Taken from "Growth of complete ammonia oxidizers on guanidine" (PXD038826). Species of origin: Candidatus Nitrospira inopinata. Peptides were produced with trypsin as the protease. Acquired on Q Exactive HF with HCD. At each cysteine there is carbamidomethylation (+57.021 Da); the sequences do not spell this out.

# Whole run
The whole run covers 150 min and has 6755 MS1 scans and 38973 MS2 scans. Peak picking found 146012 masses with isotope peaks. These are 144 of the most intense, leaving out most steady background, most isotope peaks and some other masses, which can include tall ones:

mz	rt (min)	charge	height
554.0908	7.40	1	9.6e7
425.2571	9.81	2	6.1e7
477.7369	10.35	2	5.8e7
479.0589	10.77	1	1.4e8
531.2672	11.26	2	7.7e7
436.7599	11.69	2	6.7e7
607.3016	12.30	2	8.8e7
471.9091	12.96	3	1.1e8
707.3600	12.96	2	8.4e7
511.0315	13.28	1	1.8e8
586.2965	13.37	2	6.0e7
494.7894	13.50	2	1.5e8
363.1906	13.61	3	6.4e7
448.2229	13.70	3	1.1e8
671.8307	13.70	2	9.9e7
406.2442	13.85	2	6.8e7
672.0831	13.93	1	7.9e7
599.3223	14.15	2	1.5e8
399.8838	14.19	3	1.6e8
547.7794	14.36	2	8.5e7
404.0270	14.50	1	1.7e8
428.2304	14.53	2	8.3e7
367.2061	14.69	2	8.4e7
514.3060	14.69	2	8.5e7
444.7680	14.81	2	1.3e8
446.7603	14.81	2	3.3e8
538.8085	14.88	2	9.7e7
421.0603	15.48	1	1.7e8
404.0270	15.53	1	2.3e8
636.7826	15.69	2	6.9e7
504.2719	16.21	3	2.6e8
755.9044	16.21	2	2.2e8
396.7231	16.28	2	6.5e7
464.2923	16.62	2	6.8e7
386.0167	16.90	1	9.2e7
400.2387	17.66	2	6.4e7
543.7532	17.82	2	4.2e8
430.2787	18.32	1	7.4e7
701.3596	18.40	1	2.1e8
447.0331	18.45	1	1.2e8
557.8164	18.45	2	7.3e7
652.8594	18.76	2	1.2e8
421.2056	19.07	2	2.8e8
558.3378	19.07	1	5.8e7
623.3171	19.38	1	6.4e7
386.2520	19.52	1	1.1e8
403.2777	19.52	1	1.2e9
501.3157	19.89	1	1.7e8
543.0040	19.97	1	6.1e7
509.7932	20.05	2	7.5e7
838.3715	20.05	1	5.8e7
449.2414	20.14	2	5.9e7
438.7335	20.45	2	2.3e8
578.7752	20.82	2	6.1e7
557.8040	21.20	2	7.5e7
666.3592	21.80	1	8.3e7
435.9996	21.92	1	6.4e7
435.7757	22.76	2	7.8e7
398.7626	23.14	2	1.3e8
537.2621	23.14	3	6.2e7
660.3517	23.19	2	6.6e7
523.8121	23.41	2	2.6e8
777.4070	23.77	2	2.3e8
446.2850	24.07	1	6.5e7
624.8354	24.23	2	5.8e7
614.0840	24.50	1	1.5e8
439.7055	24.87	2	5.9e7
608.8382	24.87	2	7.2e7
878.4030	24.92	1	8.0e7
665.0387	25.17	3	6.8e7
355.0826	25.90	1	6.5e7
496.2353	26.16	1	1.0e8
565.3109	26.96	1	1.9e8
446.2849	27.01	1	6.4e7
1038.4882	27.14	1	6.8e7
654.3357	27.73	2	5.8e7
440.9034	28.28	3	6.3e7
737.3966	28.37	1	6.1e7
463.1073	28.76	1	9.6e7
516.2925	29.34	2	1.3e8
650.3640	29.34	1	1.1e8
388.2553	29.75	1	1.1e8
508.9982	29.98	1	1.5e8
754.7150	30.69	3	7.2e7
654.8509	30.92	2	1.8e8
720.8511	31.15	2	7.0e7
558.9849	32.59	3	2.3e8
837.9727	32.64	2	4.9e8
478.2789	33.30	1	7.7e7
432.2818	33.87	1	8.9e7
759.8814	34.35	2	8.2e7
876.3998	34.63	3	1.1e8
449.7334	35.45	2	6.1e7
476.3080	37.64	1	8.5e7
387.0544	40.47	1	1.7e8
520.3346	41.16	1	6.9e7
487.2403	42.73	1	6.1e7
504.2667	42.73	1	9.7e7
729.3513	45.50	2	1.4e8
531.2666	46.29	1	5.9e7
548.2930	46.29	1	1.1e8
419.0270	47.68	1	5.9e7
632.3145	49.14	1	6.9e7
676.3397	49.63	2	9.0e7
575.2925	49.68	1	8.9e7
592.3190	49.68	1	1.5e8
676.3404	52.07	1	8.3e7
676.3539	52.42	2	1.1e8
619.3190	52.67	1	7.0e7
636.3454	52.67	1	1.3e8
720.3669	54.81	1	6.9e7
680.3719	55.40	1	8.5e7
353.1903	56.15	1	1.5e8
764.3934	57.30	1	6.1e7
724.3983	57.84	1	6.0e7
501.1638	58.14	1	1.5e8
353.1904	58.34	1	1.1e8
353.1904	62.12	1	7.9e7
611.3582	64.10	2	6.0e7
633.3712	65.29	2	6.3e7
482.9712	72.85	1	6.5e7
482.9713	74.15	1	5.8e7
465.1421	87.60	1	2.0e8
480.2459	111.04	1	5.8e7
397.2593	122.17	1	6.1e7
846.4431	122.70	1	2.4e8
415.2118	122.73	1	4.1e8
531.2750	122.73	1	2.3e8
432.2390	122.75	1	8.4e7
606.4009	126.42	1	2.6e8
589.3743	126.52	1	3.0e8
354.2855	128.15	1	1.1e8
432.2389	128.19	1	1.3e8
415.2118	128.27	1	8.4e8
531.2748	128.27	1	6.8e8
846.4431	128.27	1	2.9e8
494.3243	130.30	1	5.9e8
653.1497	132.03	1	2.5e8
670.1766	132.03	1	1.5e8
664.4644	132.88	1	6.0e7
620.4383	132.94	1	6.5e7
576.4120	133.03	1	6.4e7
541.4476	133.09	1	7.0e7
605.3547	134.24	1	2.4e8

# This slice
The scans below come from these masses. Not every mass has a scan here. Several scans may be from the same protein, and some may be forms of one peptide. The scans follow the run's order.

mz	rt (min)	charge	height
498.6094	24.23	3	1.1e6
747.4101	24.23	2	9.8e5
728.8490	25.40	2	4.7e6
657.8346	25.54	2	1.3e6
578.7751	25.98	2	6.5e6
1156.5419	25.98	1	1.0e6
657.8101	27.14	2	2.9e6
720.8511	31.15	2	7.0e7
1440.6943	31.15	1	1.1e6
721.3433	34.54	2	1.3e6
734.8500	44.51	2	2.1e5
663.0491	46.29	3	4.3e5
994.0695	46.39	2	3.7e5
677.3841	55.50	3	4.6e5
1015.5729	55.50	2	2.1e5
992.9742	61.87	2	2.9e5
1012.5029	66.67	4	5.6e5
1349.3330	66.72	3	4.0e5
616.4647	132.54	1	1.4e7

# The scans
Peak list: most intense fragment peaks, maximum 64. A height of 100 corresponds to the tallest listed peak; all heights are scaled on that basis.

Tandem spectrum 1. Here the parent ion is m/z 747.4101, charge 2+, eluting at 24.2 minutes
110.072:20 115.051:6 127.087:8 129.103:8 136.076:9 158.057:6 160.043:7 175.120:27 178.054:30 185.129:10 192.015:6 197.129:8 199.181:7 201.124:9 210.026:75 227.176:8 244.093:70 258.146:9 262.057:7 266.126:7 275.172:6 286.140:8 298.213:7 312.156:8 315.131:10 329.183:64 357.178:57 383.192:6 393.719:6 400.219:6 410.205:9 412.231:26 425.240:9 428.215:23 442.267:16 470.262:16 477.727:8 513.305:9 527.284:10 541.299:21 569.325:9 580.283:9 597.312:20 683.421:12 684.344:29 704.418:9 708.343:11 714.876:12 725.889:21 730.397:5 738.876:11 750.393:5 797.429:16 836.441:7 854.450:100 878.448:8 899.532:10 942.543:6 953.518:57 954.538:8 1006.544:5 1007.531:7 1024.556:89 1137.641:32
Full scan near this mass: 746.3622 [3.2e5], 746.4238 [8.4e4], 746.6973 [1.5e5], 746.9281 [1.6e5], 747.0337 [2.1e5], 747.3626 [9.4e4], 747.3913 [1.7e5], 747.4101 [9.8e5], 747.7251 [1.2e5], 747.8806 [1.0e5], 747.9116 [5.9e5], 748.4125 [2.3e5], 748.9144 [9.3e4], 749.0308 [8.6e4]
What each peak is:
  110.072 H immonium
  129.103 y1-H2O
  185.129 int IA
  199.181 int II-CO
  201.124 int LS
  227.176 int II
  244.093 b3
  258.146 y2-NH3
  266.126 int QH
  275.172 y2
  286.140 int GDI
  298.213 int IIA
  329.183 a4
  357.178 b4
  412.231 y3
  442.267 a5
  470.262 b5
  513.305 a6
  541.299 b6
  569.325 y11 2+
  580.283 y5-NH3
  597.312 y5
  684.344 y6
  797.429 y7
  836.441 y8-H2O
  854.450 y8
  953.518 y9
  1006.544 y10-H2O
  1007.531 y10-NH3
  1024.556 y10
  1137.641 y11
What it could be:
1. AGDIIAVGLSGQHQK (confidence 99%)
Protein: Short chain amide porin (NITINOP_2921, A0A0S4KUZ2, Candidatus Nitrospira)

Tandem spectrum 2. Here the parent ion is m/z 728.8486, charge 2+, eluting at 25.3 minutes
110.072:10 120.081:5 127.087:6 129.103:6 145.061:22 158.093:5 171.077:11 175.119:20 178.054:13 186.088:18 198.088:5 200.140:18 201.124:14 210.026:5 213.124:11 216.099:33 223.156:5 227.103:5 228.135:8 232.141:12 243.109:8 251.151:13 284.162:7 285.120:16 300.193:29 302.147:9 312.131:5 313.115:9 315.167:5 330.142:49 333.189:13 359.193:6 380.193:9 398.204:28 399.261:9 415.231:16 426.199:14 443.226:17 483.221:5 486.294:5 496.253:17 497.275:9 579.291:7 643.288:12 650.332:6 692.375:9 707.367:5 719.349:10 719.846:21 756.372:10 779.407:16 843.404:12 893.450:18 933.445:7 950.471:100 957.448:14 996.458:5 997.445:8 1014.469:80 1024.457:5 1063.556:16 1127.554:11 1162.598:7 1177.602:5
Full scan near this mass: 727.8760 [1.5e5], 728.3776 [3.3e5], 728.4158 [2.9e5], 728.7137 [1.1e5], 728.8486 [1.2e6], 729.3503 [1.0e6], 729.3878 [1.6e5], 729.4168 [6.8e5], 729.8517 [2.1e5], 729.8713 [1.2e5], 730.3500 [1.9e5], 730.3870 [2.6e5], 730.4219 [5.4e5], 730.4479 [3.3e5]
What each peak is:
  145.061 b2
  158.093 y1-NH3
  175.119 y1
  186.088 int AN
  198.088 b3-H2O
  200.140 int NI-CO
  201.124 int SL
  216.099 b3
  228.135 int NI
  232.141 y2
  243.109 int GAN
  302.147 a4
  312.131 b4-H2O
  313.115 b4-NH3
  315.167 int NSL
  330.142 b4
  333.189 y3
  415.231 a5
  426.199 b5-NH3
  443.226 b5
  483.221 b6-NH3
  496.253 y4
  579.291 y5-CH4SO
  643.288 y5
  692.375 y6-CH4SO
  719.846 prec-H2O 2+
  756.372 y6
  779.407 y7-CH4SO
  843.404 y7
  893.450 y8-CH4SO
  950.471 y9-CH4SO
  957.448 y8
  996.458 y9-H2O
  997.445 y9-NH3
  1014.469 y9
  1063.556 y10-CH4SO
  1127.554 y10
  1177.602 y11-CH4SO
What it could be:
1. SGANIGNSLM[Oxidation]YTGR (confidence 99%)
Protein: Short chain amide porin (NITINOP_2921, A0A0S4KUZ2, Candidatus Nitrospira)

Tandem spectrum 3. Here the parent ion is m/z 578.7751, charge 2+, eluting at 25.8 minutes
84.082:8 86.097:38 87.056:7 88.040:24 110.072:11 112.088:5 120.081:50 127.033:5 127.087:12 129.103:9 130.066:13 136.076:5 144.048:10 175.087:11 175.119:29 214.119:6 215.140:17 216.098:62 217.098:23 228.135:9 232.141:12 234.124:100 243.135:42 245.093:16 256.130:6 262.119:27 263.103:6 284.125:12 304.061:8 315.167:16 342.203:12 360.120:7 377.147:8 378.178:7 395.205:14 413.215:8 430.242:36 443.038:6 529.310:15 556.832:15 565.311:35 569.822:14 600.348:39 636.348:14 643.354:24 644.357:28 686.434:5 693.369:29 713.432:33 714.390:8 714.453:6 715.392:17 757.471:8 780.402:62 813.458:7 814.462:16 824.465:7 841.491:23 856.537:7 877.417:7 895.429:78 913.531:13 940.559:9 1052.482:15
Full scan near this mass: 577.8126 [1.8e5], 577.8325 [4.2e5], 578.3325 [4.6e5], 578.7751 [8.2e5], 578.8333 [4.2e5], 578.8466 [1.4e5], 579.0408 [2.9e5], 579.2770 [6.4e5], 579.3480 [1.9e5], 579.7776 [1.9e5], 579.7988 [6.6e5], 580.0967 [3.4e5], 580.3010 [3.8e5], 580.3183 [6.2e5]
What each peak is:
  86.097 L/I immonium
  87.056 a1
  88.040 D immonium
  112.088 R-NH3 immonium
  120.081 F immonium
  136.076 Y immonium
  175.119 y1
  216.098 int SGA
  232.141 y2
  234.124 a2
  245.093 b2-NH3
  262.119 b2
  263.103 int FD
  360.120 b3-NH3
  377.147 b3
  378.178 y3-NH3
  395.205 y3
  565.311 y5
  636.348 y6
  693.369 y7
  780.402 y8
  877.417 y9-H2O
  895.429 y9
What it could be:
1. NFDSGAGLYGR (confidence 99%)
Protein: Short chain amide porin (NITINOP_2921, A0A0S4KUZ2, Candidatus Nitrospira)

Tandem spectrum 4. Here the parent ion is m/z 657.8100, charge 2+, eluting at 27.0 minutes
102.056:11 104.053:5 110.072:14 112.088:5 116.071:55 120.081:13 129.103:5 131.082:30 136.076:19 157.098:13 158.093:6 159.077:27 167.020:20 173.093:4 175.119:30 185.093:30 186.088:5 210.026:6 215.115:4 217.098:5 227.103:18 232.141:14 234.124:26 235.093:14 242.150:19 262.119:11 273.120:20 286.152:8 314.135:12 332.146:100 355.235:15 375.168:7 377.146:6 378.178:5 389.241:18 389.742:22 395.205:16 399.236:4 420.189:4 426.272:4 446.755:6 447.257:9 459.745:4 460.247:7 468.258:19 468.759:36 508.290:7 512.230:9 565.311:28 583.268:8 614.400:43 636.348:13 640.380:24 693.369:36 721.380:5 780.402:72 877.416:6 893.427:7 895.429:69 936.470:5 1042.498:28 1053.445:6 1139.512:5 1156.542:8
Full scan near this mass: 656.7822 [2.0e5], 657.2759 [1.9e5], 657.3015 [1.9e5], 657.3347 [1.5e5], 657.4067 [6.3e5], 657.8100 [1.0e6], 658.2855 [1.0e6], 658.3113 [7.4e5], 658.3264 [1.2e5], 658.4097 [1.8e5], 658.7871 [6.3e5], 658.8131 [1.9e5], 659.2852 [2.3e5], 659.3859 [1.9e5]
Relative to scan 3, this peptide measures about 158.07 Da heavier. Recurring here: scan 3's y1, y2, y3, y5, y6, y7, y8 and y9. Shifted by that mass: that scan's b2 to 420.189 (b4 here).
What each peak is:
  112.088 R-NH3 immonium
  120.081 F immonium
  131.082 a2
  136.076 Y immonium
  158.093 y1-NH3
  159.077 b2
  175.119 y1
  186.088 int AN
  215.115 y2-NH3
  232.141 y2
  234.124 int NF-CO
  242.150 int AGL
  262.119 int NF
  273.120 b3
  377.146 int NFD
  378.178 y3-NH3
  395.205 y3
  420.189 b4
  508.290 y4
  565.311 y5
  636.348 y6
  693.369 y7
  780.402 y8
  877.416 y9-H2O
  895.429 y9
  1042.498 y10
  1139.512 y11-NH3
  1156.542 y11
What it could be:
1. SANFDSGAGLYGR (confidence 99%)
Protein: Short chain amide porin (NITINOP_2921, A0A0S4KUZ2, Candidatus Nitrospira)

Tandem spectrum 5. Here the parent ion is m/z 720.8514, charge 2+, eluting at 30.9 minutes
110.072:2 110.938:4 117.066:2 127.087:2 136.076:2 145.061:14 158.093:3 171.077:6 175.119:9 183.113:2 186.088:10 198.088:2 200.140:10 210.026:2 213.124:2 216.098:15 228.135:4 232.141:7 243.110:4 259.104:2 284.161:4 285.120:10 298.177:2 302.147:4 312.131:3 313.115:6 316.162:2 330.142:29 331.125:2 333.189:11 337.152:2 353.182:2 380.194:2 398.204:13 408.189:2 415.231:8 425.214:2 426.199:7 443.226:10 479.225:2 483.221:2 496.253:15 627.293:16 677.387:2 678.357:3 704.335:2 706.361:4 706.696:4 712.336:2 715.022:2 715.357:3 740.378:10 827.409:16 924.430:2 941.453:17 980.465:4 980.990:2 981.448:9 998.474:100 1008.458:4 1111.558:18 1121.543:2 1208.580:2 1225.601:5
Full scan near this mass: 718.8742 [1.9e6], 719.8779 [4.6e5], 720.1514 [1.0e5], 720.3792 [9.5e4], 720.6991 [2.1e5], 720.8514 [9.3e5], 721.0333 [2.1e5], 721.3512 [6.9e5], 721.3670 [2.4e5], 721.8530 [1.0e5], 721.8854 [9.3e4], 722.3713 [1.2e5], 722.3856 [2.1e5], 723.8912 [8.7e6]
Against scan 2, the neutral mass is about 15.99 Da lighter. Recurring here: that scan's b2, b3, b4, b5, y1, y2, y3 and y4. Moved by the same mass: scan 2's y5 to 627.293, y6 to 740.378, y7 to 827.409, y8 to 941.453, y9 to 998.474.
What each peak is:
  117.066 a2
  136.076 Y immonium
  145.061 b2
  158.093 y1-NH3
  175.119 y1
  186.088 int AN
  198.088 b3-H2O
  200.140 int NI-CO
  216.098 b3
  228.135 int NI
  232.141 y2
  243.110 int GAN
  259.104 int GNS
  302.147 a4
  312.131 b4-H2O
  313.115 b4-NH3
  316.162 y3-NH3
  330.142 b4
  333.189 y3
  415.231 a5
  425.214 b5-H2O
  426.199 b5-NH3
  443.226 b5
  479.225 y4-NH3
  483.221 b6-NH3
  496.253 y4
  627.293 y5
  712.336 prec-NH3 2+
  740.378 y6
  827.409 y7
  924.430 y8-NH3
  941.453 y8
  980.465 y9-H2O
  981.448 y9-NH3
  998.474 y9
  1111.558 y10
  1208.580 y11-NH3
  1225.601 y11
What it could be:
1. SGANIGNSLMYTGR (confidence 99%)
Protein: Short chain amide porin (NITINOP_2921, A0A0S4KUZ2, Candidatus Nitrospira)

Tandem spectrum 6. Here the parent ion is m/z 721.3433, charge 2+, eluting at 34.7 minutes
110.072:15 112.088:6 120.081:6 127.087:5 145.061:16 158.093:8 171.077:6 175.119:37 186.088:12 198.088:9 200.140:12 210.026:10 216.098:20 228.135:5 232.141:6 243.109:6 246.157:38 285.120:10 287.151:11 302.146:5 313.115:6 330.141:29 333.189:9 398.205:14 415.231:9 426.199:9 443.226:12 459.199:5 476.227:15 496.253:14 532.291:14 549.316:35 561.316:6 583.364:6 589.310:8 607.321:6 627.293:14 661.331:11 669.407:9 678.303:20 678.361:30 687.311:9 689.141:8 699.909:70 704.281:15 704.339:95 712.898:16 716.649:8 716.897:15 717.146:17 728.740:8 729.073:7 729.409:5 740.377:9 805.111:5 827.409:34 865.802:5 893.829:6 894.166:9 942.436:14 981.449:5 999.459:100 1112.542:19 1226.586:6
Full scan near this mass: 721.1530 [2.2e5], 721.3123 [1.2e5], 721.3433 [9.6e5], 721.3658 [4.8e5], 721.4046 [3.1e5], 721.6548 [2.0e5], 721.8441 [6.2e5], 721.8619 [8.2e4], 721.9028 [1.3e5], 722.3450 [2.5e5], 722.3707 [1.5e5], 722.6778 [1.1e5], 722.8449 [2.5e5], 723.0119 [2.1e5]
Compared with scan 5, this peptide measures about 0.98 Da heavier. The peaks in common include that scan's b5, y1, y2, y3, y4, y5, y6 and y7. Shifted by that mass: that scan's y8 to 942.436, y9 to 999.459, y10 to 1112.542, y11 to 1226.586.
What each peak is:
  112.088 R-NH3 immonium
  145.061 b2
  158.093 y1-NH3
  175.119 y1
  198.088 b3-H2O
  216.098 b3
  232.141 y2
  243.109 int GAN
  302.146 a4
  313.115 b4-NH3
  330.141 b4
  333.189 y3
  415.231 a5
  426.199 b5-NH3
  443.226 b5
  496.253 y4
  627.293 y5
  740.377 y6
  827.409 y7
  942.436 y8
  981.449 y9-H2O
  999.459 y9
  1112.542 y10
  1226.586 y11
What it could be:
1. SGANIGN[Deamidated]SLMYTGR (confidence 99%)
Protein: Short chain amide porin (NITINOP_2921, A0A0S4KUZ2, Candidatus Nitrospira)

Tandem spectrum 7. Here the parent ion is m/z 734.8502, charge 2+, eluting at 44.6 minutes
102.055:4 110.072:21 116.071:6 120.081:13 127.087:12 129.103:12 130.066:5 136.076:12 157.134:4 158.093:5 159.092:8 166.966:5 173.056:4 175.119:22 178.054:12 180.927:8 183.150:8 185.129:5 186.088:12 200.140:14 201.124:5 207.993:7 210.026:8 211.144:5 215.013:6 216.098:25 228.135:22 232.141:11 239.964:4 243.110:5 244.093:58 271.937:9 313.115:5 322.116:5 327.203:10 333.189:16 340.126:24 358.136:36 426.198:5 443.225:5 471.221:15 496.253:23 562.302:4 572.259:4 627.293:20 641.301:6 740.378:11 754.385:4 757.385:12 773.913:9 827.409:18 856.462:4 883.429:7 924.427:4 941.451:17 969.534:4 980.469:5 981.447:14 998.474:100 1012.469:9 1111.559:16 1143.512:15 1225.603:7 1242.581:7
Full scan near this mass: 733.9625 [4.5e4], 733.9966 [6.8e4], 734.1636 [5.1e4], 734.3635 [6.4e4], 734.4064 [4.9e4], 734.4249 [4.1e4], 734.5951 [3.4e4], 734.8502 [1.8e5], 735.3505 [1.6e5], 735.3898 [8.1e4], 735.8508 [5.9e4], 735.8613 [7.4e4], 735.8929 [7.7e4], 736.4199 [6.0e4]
Relative to scan 5, the neutral mass is about 28.00 Da heavier. Shared peaks include that scan's y4, y5, y6, y7, y8, y9, y10 and y11. Moved by the same mass: scan 5's b2 to 173.056, b3 to 244.093, b4 to 358.136, b5 to 471.221.
What each peak is:
  136.076 Y immonium
  158.093 y1-NH3
  173.056 b2
  175.119 y1
  186.088 int AN
  200.140 int NI-CO
  201.124 int SL
  216.098 a3
  228.135 int NI
  232.141 y2
  243.110 int GAN
  244.093 b3
  333.189 y3
  340.126 b4-H2O
  358.136 b4
  443.225 a5
  471.221 b5
  496.253 y4
  627.293 y5
  740.378 y6
  827.409 y7
  924.427 y8-NH3
  941.451 y8
  980.469 y9-H2O
  981.447 y9-NH3
  998.474 y9
  1111.559 y10
  1225.603 y11
What it could be:
1. [Formyl]-SGANIGNSLMYTGR (confidence 85%)
2. S[Formyl]GANIGNSLMYTGR (confidence 5%)
Protein: Short chain amide porin (NITINOP_2921, A0A0S4KUZ2, Candidatus Nitrospira)

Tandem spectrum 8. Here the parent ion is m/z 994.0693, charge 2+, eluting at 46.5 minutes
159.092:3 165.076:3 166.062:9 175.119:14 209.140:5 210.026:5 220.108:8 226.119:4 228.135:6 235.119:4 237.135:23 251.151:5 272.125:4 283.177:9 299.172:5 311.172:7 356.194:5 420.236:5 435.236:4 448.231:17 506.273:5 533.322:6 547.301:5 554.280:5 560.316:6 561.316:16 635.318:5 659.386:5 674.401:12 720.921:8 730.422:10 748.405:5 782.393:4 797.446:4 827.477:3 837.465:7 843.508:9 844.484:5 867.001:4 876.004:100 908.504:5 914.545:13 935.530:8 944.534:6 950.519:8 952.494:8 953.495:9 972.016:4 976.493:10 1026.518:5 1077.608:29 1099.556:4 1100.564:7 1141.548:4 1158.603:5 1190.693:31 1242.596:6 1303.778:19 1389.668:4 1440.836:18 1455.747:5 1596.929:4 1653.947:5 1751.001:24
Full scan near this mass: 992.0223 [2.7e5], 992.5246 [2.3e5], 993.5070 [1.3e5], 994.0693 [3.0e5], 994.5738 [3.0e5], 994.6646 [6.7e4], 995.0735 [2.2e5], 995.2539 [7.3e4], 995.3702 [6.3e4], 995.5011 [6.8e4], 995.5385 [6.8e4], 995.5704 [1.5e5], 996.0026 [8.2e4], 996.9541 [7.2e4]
What each peak is:
  175.119 y1
  209.140 a2
  235.119 int HP
  237.135 b2
  251.151 int HL
  299.172 int QGL
  311.172 int PGGV
  420.236 a5
  448.231 b5
  547.301 b6
  560.316 y5
  561.316 int PGGVHL
  659.386 y6
  720.921 y13 2+
  730.422 y7
  797.446 b8
  827.477 y16 2+
  843.508 y8
  867.001 y17-H2O 2+
  876.004 y17 2+
  914.545 y9
  935.530 y18-H2O 2+
  944.534 y18 2+
  1077.608 y10
  1190.693 y11
  1303.778 y12
  1440.836 y13
  1596.929 y15
  1653.947 y16
  1751.001 y17
What it could be:
1. VHPGGVHLLYALAVSQGLR (confidence 99%)
Protein: Short chain amide porin (NITINOP_2921, A0A0S4KUZ2, Candidatus Nitrospira)

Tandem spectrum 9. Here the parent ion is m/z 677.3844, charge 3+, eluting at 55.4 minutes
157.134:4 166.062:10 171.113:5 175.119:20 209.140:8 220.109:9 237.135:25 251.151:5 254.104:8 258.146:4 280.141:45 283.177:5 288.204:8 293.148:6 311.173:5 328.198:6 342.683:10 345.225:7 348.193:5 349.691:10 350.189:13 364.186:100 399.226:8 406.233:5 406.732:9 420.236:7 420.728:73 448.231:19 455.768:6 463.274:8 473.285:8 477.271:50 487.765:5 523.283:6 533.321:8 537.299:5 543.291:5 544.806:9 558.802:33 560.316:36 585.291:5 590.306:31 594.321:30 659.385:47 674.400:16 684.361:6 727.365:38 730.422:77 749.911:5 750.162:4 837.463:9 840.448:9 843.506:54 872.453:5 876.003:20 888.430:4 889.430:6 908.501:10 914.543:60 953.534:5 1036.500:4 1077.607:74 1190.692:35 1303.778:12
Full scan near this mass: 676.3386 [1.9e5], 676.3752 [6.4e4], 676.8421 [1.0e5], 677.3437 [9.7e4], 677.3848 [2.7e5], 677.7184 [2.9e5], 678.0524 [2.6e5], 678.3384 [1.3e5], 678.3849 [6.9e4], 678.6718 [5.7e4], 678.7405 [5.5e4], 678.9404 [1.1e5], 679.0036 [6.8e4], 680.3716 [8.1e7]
Compared with scan 8, the neutral mass is about 43.01 Da heavier. Recurring here: that scan's y6, y7, y8, y9, y10, y11, y12 and y17 2+. Moved by the same mass: that scan's b2 to 280.141, b6 to 590.306, b8 to 840.448.
What each peak is:
  171.113 int AV
  175.119 y1
  209.140 int VH-CO
  237.135 int VH
  251.151 int HL
  258.146 int AVS
  280.141 b2
  288.204 y2
  311.173 int PGGV
  328.198 y3-NH3
  345.225 y3
  348.193 int LYA
  364.186 b7 2+
  420.728 b8 2+
  448.231 int PGGVH
  473.285 y4
  477.271 b9 2+
  543.291 y5-NH3
  558.802 b10 2+
  560.316 y5
  590.306 b6
  594.321 b11 2+
  659.385 y6
  727.365 b7
  730.422 y7
  840.448 b8
  843.506 y8
  876.003 y17 2+
  914.543 y9
  953.534 b9
  1077.607 y10
  1190.692 y11
  1303.778 y12
What it could be:
1. [Carbamyl]-VHPGGVHLLYALAVSQGLR (confidence 85%)
Protein: Short chain amide porin (NITINOP_2921, A0A0S4KUZ2, Candidatus Nitrospira)

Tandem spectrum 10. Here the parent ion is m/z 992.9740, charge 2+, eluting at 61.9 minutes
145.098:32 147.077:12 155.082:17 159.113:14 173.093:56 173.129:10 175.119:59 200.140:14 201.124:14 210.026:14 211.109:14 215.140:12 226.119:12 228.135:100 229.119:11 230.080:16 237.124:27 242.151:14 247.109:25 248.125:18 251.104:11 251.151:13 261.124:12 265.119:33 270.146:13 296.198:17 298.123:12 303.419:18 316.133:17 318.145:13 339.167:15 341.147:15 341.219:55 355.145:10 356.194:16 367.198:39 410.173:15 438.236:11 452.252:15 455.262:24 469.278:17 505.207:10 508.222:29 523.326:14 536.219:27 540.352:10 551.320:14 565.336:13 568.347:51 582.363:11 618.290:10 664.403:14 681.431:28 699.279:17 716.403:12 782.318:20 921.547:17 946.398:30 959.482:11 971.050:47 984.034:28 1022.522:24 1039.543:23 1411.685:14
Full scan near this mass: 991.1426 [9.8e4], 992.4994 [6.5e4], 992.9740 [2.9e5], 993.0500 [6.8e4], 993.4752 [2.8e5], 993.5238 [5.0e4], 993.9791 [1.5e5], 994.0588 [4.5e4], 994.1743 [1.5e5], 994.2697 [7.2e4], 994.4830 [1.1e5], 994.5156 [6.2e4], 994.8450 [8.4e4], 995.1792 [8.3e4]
What each peak is:
  147.077 y2
  200.140 a2
  211.109 b2-NH3
  228.135 b2
  248.125 y3
  298.123 int PMS-H2O
  316.133 int PMS
  341.219 b3
  356.194 int QLN
  438.236 b4-NH3
  455.262 b4
  469.278 int QLNL
  536.219 int PMSGY
  540.352 a5
  551.320 b5-NH3
  568.347 b5
  664.403 b6-NH3
  681.431 b6
  699.279 int PMSGYY
  946.398 y9
  1022.522 b9-NH3
  1039.543 b9
  1411.685 b13
What it could be:
1. VQLNLLNDEPMSGYYTAG (confidence 99%)
Protein: Short chain amide porin (NITINOP_2921, A0A0S4KUZ2, Candidatus Nitrospira)

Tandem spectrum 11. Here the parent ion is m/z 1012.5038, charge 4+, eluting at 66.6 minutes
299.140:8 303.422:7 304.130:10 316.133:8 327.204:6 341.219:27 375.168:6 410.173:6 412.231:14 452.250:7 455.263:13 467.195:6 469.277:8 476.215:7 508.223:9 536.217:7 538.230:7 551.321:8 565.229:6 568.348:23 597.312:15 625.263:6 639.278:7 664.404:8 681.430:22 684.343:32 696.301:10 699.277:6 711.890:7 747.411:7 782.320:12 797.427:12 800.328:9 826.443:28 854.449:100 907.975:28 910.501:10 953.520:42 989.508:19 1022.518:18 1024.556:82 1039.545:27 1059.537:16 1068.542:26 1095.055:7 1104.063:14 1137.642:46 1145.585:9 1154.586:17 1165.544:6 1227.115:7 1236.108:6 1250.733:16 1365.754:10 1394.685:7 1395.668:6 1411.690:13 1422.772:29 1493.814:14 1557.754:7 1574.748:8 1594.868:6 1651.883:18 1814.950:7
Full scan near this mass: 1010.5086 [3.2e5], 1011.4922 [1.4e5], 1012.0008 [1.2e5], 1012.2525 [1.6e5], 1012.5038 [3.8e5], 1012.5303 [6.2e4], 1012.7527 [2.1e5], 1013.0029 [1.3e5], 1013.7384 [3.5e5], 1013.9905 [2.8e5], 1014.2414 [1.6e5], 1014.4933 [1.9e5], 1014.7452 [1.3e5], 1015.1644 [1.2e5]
What each peak is:
  316.133 int PMS
  341.219 b3
  412.231 y3
  455.263 b4
  469.277 int QLNL
  536.217 int PMSGY
  551.321 b5-NH3
  568.348 b5
  597.312 y5
  664.404 b6-NH3
  681.430 b6
  684.343 y6
  711.890 y14 2+
  747.411 y15 2+
  797.427 y7
  826.443 y17 2+
  854.449 y8
  907.975 y18 2+
  910.501 b8
  953.520 y9
  989.508 y19 2+
  1022.518 b9-NH3
  1024.556 y10
  1039.545 b9
  1059.537 y21-H2O 2+
  1068.542 y21 2+
  1095.055 y22-H2O 2+
  1104.063 y22 2+
  1137.642 y11
  1145.585 y23-H2O 2+
  1154.586 y23 2+
  1227.115 y24-H2O 2+
  1236.108 y24 2+
  1250.733 y12
  1365.754 y13
  1411.690 b13
  1422.772 y14
  1493.814 y15
  1574.748 b14
  1594.868 y16
  1651.883 y17
  1814.950 y18
What it could be:
1. VQLNLLNDEPMSGYYTAGTYYGTAGDIIAVGLSGQHQK picked at isotope +2 (confidence 99%)
Protein: Short chain amide porin (NITINOP_2921, A0A0S4KUZ2, Candidatus Nitrospira)

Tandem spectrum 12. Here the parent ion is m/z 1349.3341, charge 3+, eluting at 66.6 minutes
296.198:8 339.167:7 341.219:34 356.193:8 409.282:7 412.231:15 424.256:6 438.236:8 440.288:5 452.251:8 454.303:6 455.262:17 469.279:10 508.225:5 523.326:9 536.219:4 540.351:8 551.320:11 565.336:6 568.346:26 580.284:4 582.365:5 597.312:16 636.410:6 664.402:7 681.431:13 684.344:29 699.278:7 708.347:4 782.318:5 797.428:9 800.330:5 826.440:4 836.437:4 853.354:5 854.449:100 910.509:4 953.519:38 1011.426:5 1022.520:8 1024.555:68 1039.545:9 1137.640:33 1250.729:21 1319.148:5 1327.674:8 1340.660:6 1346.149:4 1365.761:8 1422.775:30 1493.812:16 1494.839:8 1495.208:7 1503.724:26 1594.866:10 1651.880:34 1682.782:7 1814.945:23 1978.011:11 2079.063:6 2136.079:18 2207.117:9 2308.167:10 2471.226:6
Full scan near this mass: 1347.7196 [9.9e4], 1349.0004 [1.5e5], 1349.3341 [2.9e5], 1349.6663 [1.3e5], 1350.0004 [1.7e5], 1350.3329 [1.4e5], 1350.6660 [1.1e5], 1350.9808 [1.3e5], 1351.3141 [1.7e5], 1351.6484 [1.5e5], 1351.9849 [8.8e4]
What each peak is:
  341.219 b3
  356.193 int QLN
  412.231 y3
  438.236 b4-NH3
  454.303 int LNLL
  455.262 b4
  469.279 int QLNL
  536.219 int PMSGY
  540.351 a5
  551.320 b5-NH3
  568.346 b5
  580.284 y5-NH3
  597.312 y5
  664.402 b6-NH3
  681.431 b6
  684.344 y6
  699.278 int PMSGYY
  797.428 y7
  826.440 y17 2+
  836.437 y8-H2O
  854.449 y8
  910.509 b8
  953.519 y9
  1022.520 b9-NH3
  1024.555 y10
  1039.545 b9
  1137.640 y11
  1250.729 y12
  1346.149 y26 2+
  1365.761 y13
  1422.775 y14
  1493.812 y15
  1495.208 y29-NH3 2+
  1503.724 y29 2+
  1594.866 y16
  1651.880 y17
  1682.782 y32 2+
  1814.945 y18
  1978.011 y19
  2079.063 y20
  2136.079 y21
  2207.117 y22
  2308.167 y23
  2471.226 y24
What it could be:
1. VQLNLLNDEPMSGYYTAGTYYGTAGDIIAVGLSGQHQK picked at isotope +1 (confidence 99%)
Protein: Short chain amide porin (NITINOP_2921, A0A0S4KUZ2, Candidatus Nitrospira)

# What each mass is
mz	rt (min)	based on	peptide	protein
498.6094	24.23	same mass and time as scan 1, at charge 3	AGDIIAVGLSGQHQK	Short chain amide porin (A0A0S4KUZ2)
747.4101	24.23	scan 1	AGDIIAVGLSGQHQK	Short chain amide porin (A0A0S4KUZ2)
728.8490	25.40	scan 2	SGANIGNSLM[Oxidation]YTGR	Short chain amide porin (A0A0S4KUZ2)
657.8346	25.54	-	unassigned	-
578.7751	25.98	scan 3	NFDSGAGLYGR	Short chain amide porin (A0A0S4KUZ2)
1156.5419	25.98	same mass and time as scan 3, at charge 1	NFDSGAGLYGR	Short chain amide porin (A0A0S4KUZ2)
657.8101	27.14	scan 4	SANFDSGAGLYGR	Short chain amide porin (A0A0S4KUZ2)
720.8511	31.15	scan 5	SGANIGNSLMYTGR	Short chain amide porin (A0A0S4KUZ2)
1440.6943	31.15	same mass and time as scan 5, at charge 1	SGANIGNSLMYTGR	Short chain amide porin (A0A0S4KUZ2)
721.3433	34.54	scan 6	SGANIGN[Deamidated]SLMYTGR	Short chain amide porin (A0A0S4KUZ2)
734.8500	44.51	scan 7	[Formyl]-SGANIGNSLMYTGR (site uncertain)	Short chain amide porin (A0A0S4KUZ2)
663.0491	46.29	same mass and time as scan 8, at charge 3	VHPGGVHLLYALAVSQGLR	Short chain amide porin (A0A0S4KUZ2)
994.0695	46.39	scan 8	VHPGGVHLLYALAVSQGLR	Short chain amide porin (A0A0S4KUZ2)
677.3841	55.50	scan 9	[Carbamyl]-VHPGGVHLLYALAVSQGLR	Short chain amide porin (A0A0S4KUZ2)
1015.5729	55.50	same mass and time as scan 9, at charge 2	[Carbamyl]-VHPGGVHLLYALAVSQGLR	Short chain amide porin (A0A0S4KUZ2)
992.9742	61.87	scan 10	VQLNLLNDEPMSGYYTAG	Short chain amide porin (A0A0S4KUZ2)
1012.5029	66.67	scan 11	VQLNLLNDEPMSGYYTAGTYYGTAGDIIAVGLSGQHQK picked at isotope +2	Short chain amide porin (A0A0S4KUZ2)
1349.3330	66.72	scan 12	VQLNLLNDEPMSGYYTAGTYYGTAGDIIAVGLSGQHQK picked at isotope +1	Short chain amide porin (A0A0S4KUZ2)
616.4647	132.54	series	probably an ethoxylated polymer, one of a series with steps of C2H4O	-

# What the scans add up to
- Scans 1, 2, 3, 4, 5, 6, 7, 8, 9, 10, 11 and 12: 7 peptides of Short chain amide porin (NITINOP_2921, A0A0S4KUZ2, Candidatus Nitrospira). These scans cover residues 184-196 and 206-276 of its 435 residues.